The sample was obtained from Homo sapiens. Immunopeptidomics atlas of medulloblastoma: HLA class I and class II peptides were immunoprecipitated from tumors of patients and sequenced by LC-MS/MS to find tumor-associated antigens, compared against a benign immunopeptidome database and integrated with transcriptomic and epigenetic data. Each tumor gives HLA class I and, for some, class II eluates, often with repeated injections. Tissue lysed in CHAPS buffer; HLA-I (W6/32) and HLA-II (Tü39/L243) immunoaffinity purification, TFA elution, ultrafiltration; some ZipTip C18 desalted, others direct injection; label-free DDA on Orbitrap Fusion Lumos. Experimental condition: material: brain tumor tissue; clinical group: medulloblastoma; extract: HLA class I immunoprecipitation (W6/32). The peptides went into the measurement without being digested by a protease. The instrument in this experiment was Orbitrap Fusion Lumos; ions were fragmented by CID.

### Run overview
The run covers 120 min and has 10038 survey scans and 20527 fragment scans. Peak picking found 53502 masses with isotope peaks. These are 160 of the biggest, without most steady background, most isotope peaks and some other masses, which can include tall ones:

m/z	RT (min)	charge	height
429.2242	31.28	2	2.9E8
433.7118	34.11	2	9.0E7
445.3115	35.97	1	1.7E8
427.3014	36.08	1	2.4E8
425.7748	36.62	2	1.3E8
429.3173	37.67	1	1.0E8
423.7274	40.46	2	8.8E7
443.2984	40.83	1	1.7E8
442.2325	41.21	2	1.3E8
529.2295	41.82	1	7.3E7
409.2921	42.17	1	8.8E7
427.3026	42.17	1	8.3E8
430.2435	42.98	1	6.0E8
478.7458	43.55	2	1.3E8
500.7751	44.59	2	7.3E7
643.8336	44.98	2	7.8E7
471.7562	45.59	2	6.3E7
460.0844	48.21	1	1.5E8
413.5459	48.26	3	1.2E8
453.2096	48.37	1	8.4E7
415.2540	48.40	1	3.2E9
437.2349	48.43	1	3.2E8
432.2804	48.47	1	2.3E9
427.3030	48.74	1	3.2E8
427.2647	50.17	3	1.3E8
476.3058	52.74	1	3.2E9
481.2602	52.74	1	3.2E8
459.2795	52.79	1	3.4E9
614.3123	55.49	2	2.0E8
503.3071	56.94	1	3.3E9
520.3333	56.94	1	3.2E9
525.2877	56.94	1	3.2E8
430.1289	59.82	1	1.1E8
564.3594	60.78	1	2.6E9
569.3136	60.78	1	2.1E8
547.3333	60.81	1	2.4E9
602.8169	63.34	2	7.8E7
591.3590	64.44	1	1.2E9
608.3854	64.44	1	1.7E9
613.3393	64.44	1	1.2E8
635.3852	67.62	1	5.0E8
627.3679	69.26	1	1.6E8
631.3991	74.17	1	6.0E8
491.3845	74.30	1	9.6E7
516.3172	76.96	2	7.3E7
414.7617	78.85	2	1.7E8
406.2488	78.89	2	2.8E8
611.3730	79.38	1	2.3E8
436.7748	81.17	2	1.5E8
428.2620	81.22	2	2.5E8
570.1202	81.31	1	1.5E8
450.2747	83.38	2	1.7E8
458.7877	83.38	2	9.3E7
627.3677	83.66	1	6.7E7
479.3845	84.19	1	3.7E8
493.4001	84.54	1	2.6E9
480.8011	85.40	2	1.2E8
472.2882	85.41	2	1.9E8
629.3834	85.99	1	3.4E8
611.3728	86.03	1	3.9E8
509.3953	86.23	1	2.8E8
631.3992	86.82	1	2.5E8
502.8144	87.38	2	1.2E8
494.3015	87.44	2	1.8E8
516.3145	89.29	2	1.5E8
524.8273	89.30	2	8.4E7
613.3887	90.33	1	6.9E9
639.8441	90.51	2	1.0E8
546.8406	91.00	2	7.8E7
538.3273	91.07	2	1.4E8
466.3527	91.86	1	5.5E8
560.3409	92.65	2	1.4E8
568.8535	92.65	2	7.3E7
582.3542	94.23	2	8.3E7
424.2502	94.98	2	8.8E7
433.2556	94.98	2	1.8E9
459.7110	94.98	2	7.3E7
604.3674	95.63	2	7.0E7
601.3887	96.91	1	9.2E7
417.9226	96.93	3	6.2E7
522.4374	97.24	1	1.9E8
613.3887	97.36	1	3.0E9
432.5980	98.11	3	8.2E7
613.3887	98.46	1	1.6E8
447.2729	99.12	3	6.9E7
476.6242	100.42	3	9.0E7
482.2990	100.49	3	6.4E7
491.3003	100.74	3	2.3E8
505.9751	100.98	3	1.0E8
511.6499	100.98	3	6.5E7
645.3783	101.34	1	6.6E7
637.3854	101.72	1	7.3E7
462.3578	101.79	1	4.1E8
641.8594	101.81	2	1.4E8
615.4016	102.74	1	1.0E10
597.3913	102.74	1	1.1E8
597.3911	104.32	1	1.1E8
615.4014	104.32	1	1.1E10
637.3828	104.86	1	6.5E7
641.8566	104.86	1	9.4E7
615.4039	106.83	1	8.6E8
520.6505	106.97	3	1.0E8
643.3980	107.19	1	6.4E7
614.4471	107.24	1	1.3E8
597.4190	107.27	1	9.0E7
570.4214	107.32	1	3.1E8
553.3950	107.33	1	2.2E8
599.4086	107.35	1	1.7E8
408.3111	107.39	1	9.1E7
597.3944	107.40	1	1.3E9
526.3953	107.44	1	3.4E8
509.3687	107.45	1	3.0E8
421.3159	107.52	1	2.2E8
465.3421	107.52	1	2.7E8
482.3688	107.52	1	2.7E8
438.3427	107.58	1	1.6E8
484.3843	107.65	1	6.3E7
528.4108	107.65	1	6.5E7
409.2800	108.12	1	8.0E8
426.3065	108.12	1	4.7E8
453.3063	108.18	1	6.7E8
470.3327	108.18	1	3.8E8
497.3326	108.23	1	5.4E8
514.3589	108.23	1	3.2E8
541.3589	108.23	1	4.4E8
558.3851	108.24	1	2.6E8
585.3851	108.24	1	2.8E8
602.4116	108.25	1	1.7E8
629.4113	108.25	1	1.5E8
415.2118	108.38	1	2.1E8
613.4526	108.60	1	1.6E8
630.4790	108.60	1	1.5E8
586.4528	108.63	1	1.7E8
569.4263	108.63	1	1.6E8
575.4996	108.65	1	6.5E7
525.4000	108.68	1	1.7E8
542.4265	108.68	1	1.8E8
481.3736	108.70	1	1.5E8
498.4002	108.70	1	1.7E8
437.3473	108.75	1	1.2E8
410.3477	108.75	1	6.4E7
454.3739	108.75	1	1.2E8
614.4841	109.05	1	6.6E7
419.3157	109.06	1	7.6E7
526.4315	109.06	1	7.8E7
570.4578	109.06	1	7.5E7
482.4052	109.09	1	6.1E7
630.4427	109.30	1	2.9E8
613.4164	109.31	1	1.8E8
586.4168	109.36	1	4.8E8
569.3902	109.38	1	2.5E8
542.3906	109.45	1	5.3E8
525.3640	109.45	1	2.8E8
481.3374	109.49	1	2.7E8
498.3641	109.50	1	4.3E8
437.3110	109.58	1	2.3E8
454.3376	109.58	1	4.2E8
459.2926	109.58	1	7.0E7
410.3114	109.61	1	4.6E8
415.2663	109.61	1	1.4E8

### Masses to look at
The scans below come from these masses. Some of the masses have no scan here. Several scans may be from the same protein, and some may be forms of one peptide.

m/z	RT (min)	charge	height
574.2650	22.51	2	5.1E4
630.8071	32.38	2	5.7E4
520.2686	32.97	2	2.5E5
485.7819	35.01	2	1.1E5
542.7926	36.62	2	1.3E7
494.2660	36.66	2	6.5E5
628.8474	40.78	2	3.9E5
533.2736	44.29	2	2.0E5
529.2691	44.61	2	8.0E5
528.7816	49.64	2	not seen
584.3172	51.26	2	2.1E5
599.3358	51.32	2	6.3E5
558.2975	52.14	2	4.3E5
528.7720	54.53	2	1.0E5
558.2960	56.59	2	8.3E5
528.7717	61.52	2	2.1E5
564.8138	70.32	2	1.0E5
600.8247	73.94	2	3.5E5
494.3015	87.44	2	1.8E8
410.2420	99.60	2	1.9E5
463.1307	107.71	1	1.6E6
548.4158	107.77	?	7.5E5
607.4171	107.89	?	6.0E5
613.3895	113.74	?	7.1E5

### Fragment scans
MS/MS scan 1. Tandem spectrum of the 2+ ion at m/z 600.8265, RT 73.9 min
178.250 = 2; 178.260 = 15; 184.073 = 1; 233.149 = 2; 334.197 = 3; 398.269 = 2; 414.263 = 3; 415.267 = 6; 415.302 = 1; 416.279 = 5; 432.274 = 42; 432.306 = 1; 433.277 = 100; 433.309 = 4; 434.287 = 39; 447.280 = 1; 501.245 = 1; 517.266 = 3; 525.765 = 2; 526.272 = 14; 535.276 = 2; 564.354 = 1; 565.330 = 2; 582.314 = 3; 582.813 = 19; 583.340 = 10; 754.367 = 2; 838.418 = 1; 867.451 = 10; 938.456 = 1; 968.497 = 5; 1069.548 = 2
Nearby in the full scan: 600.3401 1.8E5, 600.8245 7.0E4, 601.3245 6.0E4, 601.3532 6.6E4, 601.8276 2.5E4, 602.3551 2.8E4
Interpreted peaks:
ion	m/z
y2 +TI	233.149
y3 +T	334.197
y4 +I	447.280
b5	754.367
b6 +I	867.451
b7 +T	968.497
b8 +T	1069.548
b8(2+)	535.276
b8-H2O(2+)	526.272
Putative peptide: RTWFYITTI
Match probability: 0.80

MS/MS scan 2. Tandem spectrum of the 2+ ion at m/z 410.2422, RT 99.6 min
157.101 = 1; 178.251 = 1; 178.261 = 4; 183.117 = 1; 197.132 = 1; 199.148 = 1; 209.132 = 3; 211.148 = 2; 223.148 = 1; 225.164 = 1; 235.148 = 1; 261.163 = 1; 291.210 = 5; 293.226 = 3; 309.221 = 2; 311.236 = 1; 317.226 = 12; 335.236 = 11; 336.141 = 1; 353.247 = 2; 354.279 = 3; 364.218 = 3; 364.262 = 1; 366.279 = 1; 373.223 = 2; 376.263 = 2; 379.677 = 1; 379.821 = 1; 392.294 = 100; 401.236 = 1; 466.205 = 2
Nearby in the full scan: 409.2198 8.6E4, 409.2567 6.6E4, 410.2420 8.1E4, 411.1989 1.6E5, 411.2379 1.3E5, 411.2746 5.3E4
Interpreted peaks: none
Putative peptide: unidentified

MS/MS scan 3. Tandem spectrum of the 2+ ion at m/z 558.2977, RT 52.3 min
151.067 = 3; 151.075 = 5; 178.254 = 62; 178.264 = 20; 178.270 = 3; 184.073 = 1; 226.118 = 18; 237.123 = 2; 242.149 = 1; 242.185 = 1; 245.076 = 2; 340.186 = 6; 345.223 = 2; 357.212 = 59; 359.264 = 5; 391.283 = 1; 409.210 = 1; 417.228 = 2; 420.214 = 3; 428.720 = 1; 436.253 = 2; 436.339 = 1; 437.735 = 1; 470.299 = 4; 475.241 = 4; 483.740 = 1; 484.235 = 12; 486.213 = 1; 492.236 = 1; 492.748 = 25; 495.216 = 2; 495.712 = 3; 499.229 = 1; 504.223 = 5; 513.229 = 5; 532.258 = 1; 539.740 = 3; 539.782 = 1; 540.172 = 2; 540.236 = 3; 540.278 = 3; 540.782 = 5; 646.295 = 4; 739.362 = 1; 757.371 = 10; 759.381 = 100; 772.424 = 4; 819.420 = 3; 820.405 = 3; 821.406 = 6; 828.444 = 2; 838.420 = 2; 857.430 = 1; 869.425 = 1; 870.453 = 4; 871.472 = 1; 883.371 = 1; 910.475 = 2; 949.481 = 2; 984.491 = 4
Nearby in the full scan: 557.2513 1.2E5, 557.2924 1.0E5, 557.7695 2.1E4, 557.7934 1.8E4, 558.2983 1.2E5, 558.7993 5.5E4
Interpreted peaks:
ion	m/z
y3 +PQL	357.212
y4 +L	470.299
b3 +RLM[Oxidation]	417.228
b4 +D	532.258
b5 +N	646.295
b6 +L	759.381
b7(2+) +P	428.720
b8 +Q	984.491
b8(2+)	492.748
y2-H2O	242.149
y3-NH3	340.186
b7-H2O	838.420
b8-H2O(2+)	483.740
b8-NH3(2+)	484.235
int PQ	226.118
Putative peptide: RLM[Oxidation]DNLPQL
Match probability: 0.99

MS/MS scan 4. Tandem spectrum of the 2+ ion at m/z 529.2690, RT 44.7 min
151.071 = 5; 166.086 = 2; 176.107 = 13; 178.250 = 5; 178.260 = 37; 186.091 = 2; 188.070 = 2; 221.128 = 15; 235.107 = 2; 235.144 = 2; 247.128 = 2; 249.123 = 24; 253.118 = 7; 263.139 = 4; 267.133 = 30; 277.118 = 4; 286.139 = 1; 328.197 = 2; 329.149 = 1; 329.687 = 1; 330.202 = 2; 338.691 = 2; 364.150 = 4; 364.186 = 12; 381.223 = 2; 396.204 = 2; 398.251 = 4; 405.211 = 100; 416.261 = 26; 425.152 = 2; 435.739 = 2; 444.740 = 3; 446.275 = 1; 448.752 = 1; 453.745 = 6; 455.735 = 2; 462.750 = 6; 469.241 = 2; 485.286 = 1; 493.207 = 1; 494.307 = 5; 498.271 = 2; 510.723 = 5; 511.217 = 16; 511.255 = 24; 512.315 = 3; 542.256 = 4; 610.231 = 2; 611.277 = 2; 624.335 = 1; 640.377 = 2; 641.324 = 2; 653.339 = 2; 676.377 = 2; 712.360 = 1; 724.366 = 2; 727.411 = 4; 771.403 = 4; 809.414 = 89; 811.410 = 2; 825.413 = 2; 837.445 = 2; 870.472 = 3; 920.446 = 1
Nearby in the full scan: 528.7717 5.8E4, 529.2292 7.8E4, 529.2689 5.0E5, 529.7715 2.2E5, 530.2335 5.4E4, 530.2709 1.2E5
Interpreted peaks:
ion	m/z
y2 +LD	247.128
y5 +HAS	542.256
y6 +V	641.324
y7 +A	712.360
y8 +P	809.414
y8(2+)	405.211
y9(2+) +T	455.735
b2 +FT	249.123
b6	653.339
b8 +AS	811.410
b9(2+) +L	462.750
y8-H2O(2+)	396.204
b5-H2O	498.271
b9-H2O(2+)	453.745
a2	221.128
Putative peptide: FTPAVHASLD
Match probability: 0.99

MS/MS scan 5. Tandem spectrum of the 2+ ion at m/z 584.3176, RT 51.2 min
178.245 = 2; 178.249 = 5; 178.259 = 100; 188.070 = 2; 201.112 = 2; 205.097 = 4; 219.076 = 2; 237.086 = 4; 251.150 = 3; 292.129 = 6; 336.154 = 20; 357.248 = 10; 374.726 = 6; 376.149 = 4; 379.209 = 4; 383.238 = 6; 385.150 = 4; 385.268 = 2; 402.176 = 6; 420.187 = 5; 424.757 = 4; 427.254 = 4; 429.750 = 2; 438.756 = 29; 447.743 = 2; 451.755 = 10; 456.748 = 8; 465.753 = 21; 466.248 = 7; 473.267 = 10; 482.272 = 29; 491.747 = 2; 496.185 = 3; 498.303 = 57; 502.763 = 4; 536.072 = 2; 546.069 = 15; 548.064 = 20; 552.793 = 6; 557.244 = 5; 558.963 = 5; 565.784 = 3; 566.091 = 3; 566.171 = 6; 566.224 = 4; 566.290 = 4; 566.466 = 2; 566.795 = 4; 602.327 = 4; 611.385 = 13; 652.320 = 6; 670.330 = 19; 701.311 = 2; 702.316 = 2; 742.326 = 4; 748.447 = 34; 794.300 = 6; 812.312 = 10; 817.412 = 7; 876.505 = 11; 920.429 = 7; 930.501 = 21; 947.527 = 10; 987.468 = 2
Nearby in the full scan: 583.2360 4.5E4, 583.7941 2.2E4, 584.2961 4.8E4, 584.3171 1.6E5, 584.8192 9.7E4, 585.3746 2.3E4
Interpreted peaks:
ion	m/z
y1 +W	205.097
y2 +S	292.129
y3 +Q	420.187
y4 +H	557.244
y5 +L	670.330
b4	498.303
b5 +L	611.385
b6 +H	748.447
b6(2+)	374.726
b7 +Q	876.505
b7(2+)	438.756
b8(2+) +S	482.272
y3-H2O	402.176
y5-H2O	652.320
b7-H2O(2+)	429.750
b8-H2O(2+)	473.267
int LHQ	379.209
Putative peptide: RLLDLHQSW
Match probability: 0.99

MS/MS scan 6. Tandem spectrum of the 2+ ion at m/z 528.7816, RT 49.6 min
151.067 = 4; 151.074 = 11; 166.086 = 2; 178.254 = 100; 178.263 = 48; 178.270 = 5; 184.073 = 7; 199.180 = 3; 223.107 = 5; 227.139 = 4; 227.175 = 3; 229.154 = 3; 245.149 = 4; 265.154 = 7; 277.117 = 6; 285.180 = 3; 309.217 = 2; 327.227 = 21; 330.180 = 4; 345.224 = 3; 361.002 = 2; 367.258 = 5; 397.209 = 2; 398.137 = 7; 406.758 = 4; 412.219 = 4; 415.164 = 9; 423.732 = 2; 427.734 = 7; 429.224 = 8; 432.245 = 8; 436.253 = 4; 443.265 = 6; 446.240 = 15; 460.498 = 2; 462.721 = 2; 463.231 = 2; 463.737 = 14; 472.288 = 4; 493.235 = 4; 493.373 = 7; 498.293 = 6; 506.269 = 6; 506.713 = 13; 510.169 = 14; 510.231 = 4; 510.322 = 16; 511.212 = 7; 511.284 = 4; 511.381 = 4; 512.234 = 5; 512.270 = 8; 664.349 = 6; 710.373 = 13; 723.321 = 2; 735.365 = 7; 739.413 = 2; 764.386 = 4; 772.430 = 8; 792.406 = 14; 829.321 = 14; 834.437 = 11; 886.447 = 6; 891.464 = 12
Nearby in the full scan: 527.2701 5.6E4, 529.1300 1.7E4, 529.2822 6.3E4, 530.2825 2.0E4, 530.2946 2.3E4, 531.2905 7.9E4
Interpreted peaks:
ion	m/z
y1 +F	166.086
y2 +V	265.154
y6	739.413
y7 +M[Oxidation]	886.447
b4	446.240
b6 +FA	664.349
b7 +Q	792.406
Putative peptide: VAM[Oxidation]KFAQVF
Match probability: 0.90

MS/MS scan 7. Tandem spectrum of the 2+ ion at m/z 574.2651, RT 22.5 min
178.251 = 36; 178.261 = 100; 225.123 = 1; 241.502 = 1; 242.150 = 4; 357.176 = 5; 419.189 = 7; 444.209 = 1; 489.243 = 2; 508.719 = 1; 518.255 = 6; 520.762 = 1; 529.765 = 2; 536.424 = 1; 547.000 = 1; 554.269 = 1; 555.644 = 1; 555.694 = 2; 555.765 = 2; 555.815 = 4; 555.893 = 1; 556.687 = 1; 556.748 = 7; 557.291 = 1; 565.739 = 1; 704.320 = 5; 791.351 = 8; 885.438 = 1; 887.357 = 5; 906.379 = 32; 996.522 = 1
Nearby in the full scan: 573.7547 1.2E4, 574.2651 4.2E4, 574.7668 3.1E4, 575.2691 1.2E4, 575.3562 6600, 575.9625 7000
Interpreted peaks:
ion	m/z
y3 +RED	419.189
y4 +V	518.255
y6 +GE	704.320
y7 +S	791.351
y8 +D	906.379
b2 +LQ	242.150
b3 +D	357.176
b4 +S	444.209
b8	885.438
y9-H2O(2+)	508.719
b2-NH3	225.123
Putative peptide: LQDSGEVRED
Match probability: 0.99

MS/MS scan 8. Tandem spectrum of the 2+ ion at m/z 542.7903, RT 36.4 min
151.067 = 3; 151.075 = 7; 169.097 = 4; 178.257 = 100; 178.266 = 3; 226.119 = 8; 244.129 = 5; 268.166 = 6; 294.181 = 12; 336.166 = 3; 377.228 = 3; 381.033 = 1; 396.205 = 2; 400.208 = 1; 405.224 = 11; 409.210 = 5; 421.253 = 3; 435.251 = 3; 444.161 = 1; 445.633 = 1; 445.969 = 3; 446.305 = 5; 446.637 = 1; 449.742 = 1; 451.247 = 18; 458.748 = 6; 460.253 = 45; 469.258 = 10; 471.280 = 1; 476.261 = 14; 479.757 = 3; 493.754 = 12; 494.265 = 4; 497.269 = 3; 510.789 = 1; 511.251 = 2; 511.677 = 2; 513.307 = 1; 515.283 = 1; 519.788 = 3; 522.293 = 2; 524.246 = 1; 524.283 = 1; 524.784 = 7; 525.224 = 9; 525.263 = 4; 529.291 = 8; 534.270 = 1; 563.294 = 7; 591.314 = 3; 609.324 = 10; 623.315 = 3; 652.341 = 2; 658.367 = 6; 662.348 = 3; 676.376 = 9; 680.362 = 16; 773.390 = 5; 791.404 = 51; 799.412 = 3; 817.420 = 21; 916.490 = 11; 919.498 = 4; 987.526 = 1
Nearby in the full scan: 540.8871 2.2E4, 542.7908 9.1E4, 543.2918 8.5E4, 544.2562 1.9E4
Interpreted peaks:
ion	m/z
y2 +KF	294.181
y3 +D	409.210
y4 +L	522.293
y5 +S	609.324
y6 +A	680.362
y7 +H	817.420
y8 +V	916.490
y8(2+)	458.748
y9 +A	987.526
y9(2+)	494.265
b2 +PA	169.097
b3 +V	268.166
b4 +H	405.224
b5 +A	476.261
b6 +S	563.294
b7 +L	676.376
b8 +D	791.404
b8(2+)	396.205
b9 +K	919.498
b9(2+)	460.253
y5-H2O	591.314
y6-H2O	662.348
y7-H2O	799.412
y7-H2O(2+)	400.208
y8-H2O(2+)	449.742
b7-H2O	658.367
b8-H2O	773.390
b9-H2O(2+)	451.247
a4	377.228
int DK	244.129
Putative peptide: PAVHASLDKF
Match probability: 0.99

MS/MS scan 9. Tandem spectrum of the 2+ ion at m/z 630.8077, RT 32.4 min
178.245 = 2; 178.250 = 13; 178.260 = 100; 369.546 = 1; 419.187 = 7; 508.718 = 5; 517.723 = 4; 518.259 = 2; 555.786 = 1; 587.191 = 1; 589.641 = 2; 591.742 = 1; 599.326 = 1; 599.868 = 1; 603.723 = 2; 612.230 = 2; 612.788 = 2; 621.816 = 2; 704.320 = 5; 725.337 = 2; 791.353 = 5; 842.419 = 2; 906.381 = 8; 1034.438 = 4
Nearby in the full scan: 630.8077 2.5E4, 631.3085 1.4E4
Against scan 7, this peptide measures about 113.09 Da heavier. Recurring here: scan 7's y3, y4, y6, y7 and y8.
Interpreted peaks:
ion	m/z
y3 +RED	419.187
y4 +V	518.259
y6 +GE	704.320
y7 +S	791.353
y8 +D	906.381
y9 +Q	1034.438
y9(2+)	517.723
b8	842.419
y9-H2O(2+)	508.718
Putative peptide: LLQDSGEVRED
Match probability: 0.99

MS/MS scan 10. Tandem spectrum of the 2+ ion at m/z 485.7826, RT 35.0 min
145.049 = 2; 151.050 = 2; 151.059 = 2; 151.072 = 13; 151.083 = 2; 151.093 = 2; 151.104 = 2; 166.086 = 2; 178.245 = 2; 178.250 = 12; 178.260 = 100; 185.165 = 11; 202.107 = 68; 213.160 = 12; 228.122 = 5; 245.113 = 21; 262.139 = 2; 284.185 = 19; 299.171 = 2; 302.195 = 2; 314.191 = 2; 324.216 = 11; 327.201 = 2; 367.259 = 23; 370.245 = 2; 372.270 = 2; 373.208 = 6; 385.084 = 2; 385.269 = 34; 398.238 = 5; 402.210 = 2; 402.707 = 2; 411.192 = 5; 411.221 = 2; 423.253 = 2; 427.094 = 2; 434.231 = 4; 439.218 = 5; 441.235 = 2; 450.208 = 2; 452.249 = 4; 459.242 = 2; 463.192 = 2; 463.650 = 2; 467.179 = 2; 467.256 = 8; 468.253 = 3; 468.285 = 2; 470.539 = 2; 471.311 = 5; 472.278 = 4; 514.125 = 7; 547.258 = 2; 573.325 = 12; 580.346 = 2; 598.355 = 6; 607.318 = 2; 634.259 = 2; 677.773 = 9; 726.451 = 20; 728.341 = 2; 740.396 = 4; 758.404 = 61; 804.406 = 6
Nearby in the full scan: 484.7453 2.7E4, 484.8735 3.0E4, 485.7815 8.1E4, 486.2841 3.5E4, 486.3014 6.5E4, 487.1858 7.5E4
Interpreted peaks:
ion	m/z
y2 +PE	245.113
y3 +K	373.208
y5 +SL	573.325
y8 +GGA	758.404
b2 +LV	213.160
b4 +GG	327.201
b5 +A	398.238
b7 +SL	598.355
b8 +K	726.451
y4-H2O	468.285
y8-H2O	740.396
b6-H2O	467.256
b7-H2O	580.346
a2	185.165
a5	370.245
Putative peptide: LVGGASLKPE
Match probability: 0.99

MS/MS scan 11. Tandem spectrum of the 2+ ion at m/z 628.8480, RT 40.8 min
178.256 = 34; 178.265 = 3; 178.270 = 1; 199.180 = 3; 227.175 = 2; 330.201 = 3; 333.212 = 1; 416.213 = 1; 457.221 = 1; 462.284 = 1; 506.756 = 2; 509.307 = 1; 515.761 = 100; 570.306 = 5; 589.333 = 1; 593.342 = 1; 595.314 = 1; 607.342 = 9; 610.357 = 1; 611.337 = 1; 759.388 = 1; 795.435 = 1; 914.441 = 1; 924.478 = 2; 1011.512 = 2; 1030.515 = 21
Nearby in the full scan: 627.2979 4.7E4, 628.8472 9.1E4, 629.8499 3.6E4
Interpreted peaks:
ion	m/z
y3 +SKV	333.212
y10	1030.515
y10(2+)	515.761
b2 +LI	227.175
b5 +PNA	509.307
b8 +SQA	795.435
b9 +E	924.478
b10 +S	1011.512
b11(2+) +K	570.306
y10-H2O(2+)	506.756
a2	199.180
int AESK	416.213
Putative peptide: LIPNASQAESKV
Match probability: 0.99

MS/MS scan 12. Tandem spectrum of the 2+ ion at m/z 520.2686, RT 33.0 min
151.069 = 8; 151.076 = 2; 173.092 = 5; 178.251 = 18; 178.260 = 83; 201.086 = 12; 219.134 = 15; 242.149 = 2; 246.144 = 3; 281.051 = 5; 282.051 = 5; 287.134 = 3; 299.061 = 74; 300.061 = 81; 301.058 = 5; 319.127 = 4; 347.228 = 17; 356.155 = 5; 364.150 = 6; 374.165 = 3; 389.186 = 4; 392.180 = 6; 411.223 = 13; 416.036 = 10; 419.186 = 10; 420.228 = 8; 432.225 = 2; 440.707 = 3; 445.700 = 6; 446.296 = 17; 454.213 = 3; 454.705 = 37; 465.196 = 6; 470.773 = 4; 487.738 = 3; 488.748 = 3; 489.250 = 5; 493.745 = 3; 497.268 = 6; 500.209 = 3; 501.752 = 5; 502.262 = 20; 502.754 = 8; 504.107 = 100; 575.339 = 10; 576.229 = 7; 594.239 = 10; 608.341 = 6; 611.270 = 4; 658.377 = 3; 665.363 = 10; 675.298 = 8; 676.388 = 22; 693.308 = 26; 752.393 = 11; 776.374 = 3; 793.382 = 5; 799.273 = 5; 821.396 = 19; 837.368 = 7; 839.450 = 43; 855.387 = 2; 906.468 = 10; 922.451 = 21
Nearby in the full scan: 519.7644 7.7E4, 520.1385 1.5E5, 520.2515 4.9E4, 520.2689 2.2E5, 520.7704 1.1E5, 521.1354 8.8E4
Interpreted peaks:
ion	m/z
y2 +TV	219.134
y3 +K	347.228
y4 +V	446.296
y5 +E	575.339
y6 +T	676.388
y7 +Y	839.450
y7(2+)	420.228
b2 +AE	201.086
b3 +Y	364.150
b4 +T	465.196
b5 +E	594.239
b6 +V	693.308
b7 +K	821.396
b8 +T	922.451
y6-H2O	658.377
y7-H2O(2+)	411.223
b5-H2O	576.229
b6-H2O	675.298
a2	173.092
Putative peptide: AEYTEVKTV
Match probability: 0.99

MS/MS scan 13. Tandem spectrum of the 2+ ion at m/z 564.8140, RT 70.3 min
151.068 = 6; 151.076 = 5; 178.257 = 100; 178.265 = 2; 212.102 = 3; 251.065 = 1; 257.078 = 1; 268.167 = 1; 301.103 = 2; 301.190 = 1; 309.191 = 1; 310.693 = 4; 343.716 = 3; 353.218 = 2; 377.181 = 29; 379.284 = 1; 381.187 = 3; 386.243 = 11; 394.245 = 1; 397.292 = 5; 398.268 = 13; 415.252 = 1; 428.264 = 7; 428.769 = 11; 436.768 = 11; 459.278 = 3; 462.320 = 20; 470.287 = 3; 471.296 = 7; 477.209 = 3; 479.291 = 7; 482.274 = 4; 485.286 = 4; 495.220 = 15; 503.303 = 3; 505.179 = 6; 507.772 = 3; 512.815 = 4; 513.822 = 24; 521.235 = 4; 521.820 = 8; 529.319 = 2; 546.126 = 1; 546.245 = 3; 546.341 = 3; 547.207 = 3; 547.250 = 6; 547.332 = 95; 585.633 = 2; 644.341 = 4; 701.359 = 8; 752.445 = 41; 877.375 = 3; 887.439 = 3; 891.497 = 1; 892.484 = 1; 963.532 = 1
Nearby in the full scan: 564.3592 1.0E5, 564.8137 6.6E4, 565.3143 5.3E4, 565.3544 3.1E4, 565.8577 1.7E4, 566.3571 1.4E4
Interpreted peaks:
ion	m/z
y3 +PNF	377.181
y6 +PGL	644.341
y7 +G	701.359
y8 +W	887.439
b3 +KLW	428.264
b4 +G	485.286
b7 +PGL	752.445
b9 +PN	963.532
b9(2+)	482.274
Putative peptide: KLWGPGLPNF
Match probability: 0.99

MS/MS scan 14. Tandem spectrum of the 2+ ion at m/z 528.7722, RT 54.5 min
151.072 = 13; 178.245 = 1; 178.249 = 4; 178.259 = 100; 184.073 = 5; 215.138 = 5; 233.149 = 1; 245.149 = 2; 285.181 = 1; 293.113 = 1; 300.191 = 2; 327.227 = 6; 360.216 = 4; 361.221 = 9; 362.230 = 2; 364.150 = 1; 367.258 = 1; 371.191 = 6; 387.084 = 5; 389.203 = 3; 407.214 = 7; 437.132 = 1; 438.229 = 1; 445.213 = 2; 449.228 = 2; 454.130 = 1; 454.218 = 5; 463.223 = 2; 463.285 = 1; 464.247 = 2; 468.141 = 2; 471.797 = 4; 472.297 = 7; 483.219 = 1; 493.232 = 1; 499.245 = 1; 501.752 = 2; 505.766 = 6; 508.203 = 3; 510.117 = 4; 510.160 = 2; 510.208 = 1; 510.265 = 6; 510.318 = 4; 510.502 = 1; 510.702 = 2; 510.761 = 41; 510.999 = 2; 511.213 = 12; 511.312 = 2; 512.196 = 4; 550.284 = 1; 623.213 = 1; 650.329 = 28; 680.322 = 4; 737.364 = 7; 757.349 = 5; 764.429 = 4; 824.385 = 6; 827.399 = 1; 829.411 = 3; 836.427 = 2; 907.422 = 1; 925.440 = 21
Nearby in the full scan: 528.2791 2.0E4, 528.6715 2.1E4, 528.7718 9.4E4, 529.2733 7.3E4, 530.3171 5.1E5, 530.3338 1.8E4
Interpreted peaks:
ion	m/z
y2 +TL	233.149
y4 +SS	407.214
y6 +SW	680.322
y7 +F	827.399
b4	464.247
b5 +W	650.329
b6 +S	737.364
b7 +S	824.385
b8 +T	925.440
b8(2+)	463.223
y2-H2O	215.138
y4-H2O	389.203
b8-H2O	907.422
b8-H2O(2+)	454.218
Putative peptide: KTFSWSSTL
Match probability: 0.99

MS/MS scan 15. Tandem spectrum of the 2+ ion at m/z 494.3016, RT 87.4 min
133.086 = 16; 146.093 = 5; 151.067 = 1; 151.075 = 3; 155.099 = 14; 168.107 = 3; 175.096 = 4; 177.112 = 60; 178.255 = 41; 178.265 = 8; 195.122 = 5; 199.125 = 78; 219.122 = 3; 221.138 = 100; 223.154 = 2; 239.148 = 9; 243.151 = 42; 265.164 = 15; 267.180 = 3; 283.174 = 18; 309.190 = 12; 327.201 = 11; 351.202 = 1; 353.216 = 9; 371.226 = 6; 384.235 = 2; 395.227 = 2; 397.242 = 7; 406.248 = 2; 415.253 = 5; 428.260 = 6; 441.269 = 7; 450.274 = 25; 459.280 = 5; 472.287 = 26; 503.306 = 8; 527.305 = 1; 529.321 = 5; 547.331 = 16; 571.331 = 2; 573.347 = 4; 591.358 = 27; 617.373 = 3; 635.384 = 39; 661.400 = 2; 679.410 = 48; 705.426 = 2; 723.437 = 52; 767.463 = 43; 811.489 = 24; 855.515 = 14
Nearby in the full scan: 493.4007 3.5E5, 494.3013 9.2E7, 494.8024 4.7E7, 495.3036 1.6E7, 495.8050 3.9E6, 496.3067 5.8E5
Interpreted peaks: none
Putative peptide: unknown

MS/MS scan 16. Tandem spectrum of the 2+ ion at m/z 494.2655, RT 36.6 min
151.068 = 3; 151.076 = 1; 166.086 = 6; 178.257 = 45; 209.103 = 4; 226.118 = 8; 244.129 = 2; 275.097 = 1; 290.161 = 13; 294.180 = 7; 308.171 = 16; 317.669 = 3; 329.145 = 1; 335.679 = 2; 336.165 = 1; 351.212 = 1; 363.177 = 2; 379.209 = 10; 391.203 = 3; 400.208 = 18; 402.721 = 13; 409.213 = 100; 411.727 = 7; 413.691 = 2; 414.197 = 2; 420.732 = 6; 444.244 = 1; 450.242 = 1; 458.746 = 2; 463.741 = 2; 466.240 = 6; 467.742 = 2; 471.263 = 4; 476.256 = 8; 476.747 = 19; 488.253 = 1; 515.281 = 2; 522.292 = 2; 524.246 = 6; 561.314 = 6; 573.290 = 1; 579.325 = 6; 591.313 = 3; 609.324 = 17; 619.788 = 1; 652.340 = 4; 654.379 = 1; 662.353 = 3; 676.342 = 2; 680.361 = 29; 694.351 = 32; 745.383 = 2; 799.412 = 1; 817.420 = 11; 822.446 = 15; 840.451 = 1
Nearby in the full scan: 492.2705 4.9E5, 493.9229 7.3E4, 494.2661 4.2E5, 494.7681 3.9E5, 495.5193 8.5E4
Compared with scan 8, the neutral mass is about 97.05 Da lighter. Recurring here: that scan's y2, y4, y5, y6, y7 and y8(2+). Shifted by that mass: scan 8's b4 to 308.171 (b3 here), b5 to 379.209 (b4 here), b6 to 466.240 (b5 here), b7 to 579.325 (b6 here), b8 to 694.351 (b7 here).
Interpreted peaks:
ion	m/z
y1 +F	166.086
y2 +K	294.180
y4 +LD	522.292
y5 +S	609.324
y6 +A	680.361
y7 +H	817.420
y8(2+) +V	458.746
b3 +AVH	308.171
b4 +A	379.209
b5 +S	466.240
b6 +L	579.325
b7 +D	694.351
b8 +K	822.446
b8(2+)	411.727
y5-H2O	591.313
y6-H2O	662.353
y7-H2O	799.412
y7-H2O(2+)	400.208
b6-H2O	561.314
b7-H2O	676.342
b8-H2O(2+)	402.721
a4	351.212
int HA	209.103
int DK	244.129
int SLDK	444.244
Putative peptide: AVHASLDKF
Match probability: 0.99

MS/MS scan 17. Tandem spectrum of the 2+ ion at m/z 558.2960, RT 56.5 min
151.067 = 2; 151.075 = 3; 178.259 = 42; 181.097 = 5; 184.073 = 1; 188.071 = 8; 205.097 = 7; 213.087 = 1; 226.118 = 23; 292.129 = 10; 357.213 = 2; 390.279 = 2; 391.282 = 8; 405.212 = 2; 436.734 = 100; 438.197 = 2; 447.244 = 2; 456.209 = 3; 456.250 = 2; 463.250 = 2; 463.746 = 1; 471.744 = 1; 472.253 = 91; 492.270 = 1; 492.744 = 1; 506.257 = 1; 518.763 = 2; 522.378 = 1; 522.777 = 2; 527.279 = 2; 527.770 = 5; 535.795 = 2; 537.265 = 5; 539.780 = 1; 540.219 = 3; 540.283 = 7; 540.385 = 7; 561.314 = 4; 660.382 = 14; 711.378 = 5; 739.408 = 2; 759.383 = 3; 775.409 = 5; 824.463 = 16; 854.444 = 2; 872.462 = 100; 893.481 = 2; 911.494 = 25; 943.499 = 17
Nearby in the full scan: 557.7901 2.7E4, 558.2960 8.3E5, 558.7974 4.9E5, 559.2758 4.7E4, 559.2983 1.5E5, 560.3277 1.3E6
Interpreted peaks:
ion	m/z
y1 +W	205.097
y2 +S	292.129
y3 +I	405.212
y4 +R	561.314
y5 +V	660.382
y6 +D	775.409
y7 +P	872.462
y7(2+)	436.734
y8 +A	943.499
y8(2+)	472.253
y9(2+) +T	522.777
b5	456.209
b7 +VR	711.378
b8 +I	824.463
b9 +S	911.494
b9(2+)	456.250
y7-H2O	854.444
y8-H2O(2+)	463.250
b3-H2O	226.118
b5-H2O	438.197
b6-H2O	537.265
b9-H2O	893.481
b9-H2O(2+)	447.244
int PD	213.087
Putative peptide: ATAPDVRISW
Match probability: 0.99

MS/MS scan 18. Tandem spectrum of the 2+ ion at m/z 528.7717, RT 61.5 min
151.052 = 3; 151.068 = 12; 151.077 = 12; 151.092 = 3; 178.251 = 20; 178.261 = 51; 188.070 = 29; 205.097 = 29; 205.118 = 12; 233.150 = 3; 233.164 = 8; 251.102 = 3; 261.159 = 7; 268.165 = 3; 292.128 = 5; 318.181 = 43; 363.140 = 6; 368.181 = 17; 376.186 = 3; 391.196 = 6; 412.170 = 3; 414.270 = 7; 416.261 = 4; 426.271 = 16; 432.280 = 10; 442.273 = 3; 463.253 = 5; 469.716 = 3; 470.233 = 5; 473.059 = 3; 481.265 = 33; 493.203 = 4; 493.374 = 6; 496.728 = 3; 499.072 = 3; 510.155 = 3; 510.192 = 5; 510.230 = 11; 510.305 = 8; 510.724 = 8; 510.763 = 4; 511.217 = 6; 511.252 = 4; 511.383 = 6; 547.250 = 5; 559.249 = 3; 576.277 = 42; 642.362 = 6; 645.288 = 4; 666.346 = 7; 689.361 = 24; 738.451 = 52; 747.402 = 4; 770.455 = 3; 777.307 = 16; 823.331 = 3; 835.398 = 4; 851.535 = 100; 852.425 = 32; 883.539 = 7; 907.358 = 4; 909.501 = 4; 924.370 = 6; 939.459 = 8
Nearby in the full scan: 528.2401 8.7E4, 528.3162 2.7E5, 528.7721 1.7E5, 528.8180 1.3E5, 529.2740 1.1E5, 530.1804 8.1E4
Interpreted peaks:
ion	m/z
y2 +SV	205.118
y3 +Y	368.181
y4 +L	481.265
y6 +GQ	666.346
b2 +YQ	292.128
b3 +V	391.196
b5 +GQ	576.277
b6 +L	689.361
b7 +Y	852.425
b8 +S	939.459
y4-H2O	463.253
y7-H2O	747.402
b5-NH3	559.249
b7-NH3	835.398
Putative peptide: YQVGQLYSV
Match probability: 0.99
Probably co-isolated: ATLKNPILW/2 at m/z 528.32, with y1 205.097, y2 318.181, b4 414.270, y5 642.362, b7 738.451, y6 770.455, b8 851.535, y7 883.539

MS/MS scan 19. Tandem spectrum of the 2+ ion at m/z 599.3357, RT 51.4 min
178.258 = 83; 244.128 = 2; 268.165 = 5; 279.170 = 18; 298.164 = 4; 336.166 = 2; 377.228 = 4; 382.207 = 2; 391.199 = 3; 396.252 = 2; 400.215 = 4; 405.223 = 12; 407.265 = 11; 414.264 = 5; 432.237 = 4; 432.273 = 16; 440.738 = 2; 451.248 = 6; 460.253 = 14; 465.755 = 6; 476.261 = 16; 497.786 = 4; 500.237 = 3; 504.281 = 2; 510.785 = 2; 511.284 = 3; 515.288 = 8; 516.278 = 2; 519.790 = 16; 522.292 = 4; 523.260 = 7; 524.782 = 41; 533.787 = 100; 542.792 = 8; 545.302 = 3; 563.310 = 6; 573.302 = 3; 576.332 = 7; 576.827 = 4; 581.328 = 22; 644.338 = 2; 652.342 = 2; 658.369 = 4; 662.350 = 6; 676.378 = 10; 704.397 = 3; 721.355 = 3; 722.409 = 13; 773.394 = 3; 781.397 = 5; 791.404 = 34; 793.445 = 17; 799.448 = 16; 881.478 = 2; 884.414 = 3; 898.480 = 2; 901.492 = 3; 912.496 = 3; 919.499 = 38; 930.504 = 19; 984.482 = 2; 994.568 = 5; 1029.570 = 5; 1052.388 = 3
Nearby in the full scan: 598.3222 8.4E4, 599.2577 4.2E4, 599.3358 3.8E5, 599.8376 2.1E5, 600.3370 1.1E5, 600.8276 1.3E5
Relative to scan 8, the neutral mass is about 113.09 Da heavier. Shared peaks include that scan's b3, b4, b5, b7, b8, b9 and b9(2+). Shifted by that mass: that scan's y2 to 407.265 (y3 here), y3 to 522.292 (y4 here), y5 to 722.409 (y6 here), y6 to 793.445 (y7 here), y7 to 930.504 (y8 here).
Interpreted peaks:
ion	m/z
y2 +FL	279.170
y3 +K	407.265
y4 +D	522.292
y6 +SL	722.409
y7 +A	793.445
y8 +H	930.504
y8(2+)	465.755
y9 +V	1029.570
y9(2+)	515.288
b3 +PAV	268.165
b4 +H	405.223
b5 +A	476.261
b7 +SL	676.378
b8 +D	791.404
b9 +K	919.499
b9(2+)	460.253
b10(2+) +F	533.787
y4-H2O	504.281
y6-H2O	704.397
y8-H2O	912.496
b7-H2O	658.369
b8-H2O	773.394
b9-H2O	901.492
b9-H2O(2+)	451.248
b10-H2O(2+)	524.782
a4	377.228
int DK	244.128
int DKF	391.199
Putative peptide: PAVHASLDKFL
Match probability: 0.99

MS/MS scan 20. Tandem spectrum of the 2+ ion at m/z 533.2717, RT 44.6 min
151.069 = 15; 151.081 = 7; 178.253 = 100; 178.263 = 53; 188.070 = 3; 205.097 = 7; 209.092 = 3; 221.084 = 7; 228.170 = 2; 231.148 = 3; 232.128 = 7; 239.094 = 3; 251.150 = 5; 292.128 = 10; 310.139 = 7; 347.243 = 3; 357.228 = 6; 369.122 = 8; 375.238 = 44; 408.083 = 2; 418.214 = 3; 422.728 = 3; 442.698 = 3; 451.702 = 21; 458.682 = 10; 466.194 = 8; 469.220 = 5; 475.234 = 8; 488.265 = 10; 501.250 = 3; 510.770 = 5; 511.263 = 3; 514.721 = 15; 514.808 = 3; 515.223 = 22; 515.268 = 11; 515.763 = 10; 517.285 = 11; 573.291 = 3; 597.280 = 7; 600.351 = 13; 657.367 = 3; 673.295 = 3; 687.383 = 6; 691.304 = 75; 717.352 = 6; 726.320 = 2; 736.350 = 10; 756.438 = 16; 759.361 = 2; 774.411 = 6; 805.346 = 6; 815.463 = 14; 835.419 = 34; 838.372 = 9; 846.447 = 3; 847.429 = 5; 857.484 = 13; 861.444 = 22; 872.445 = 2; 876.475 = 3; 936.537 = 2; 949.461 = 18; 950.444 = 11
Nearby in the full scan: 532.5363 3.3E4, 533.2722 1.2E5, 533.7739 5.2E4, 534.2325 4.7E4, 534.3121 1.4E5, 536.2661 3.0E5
Interpreted peaks:
ion	m/z
y1 +W	205.097
y2 +S	292.128
y4 +SS	466.194
y6 +PQ	691.304
y7 +F	838.372
b2 +KV	228.170
b3 +F	375.238
b5 +PQ	600.351
b6 +S	687.383
b7 +S	774.411
b8 +S	861.444
y6-H2O	673.295
b3-H2O	357.228
a3	347.243
Putative peptide: KVFPQSSSW
Match probability: 0.99

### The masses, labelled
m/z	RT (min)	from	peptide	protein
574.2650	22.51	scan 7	LQDSGEVRED	EIF5A
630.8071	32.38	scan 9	LLQDSGEVRED	EIF5A
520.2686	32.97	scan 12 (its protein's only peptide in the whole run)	AEYTEVKTV	ALDH1A3 (rests on one peptide)
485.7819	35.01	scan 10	LVGGASLKPE	TPI1
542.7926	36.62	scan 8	PAVHASLDKF	HBA1 (or a close relative)
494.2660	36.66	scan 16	AVHASLDKF	HBA1 (or a close relative)
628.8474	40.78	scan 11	LIPNASQAESKV	YWHAZ
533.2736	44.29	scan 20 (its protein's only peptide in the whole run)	KVFPQSSSW	DLG5 (rests on one peptide)
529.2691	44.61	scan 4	FTPAVHASLD	HBA1 (or a close relative)
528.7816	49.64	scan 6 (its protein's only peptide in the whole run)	VAM[Oxidation]KFAQVF	SOAT1 (rests on one peptide)
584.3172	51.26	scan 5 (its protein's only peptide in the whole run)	RLLDLHQSW	PGGT1B (rests on one peptide)
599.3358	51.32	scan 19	PAVHASLDKFL	HBA1 (or a close relative)
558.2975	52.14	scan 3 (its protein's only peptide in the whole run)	RLM[Oxidation]DNLPQL	IL17RD (rests on one peptide)
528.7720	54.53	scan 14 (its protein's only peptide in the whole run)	KTFSWSSTL	ZNF3 (rests on one peptide)
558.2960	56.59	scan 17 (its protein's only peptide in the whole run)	ATAPDVRISW	PILRA (rests on one peptide)
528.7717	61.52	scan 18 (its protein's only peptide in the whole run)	YQVGQLYSV	PITPNB (or a close relative) (rests on one peptide)
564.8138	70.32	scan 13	KLWGPGLPNF	PML
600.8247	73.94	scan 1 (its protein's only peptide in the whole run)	RTWFYITTI (uncertain)	DENND10, if the peptide is right (rests on one peptide)
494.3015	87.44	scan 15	probably an ethoxylated polymer, in a series 44.026 Da apart in neutral mass	-
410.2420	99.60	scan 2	no label	-
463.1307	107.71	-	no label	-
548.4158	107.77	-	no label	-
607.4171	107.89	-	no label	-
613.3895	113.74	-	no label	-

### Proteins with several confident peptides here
- Scans 4, 8, 16 and 19: 4 peptides of Hemoglobin subunit alpha (HBA1, P69905). These scans cover residues 118-130 of its 142 residues.
- Scans 7 and 9: 2 peptides of Eukaryotic translation initiation factor 5A-1 (EIF5A, P63241). These scans cover residues 101-111 of its 154 residues.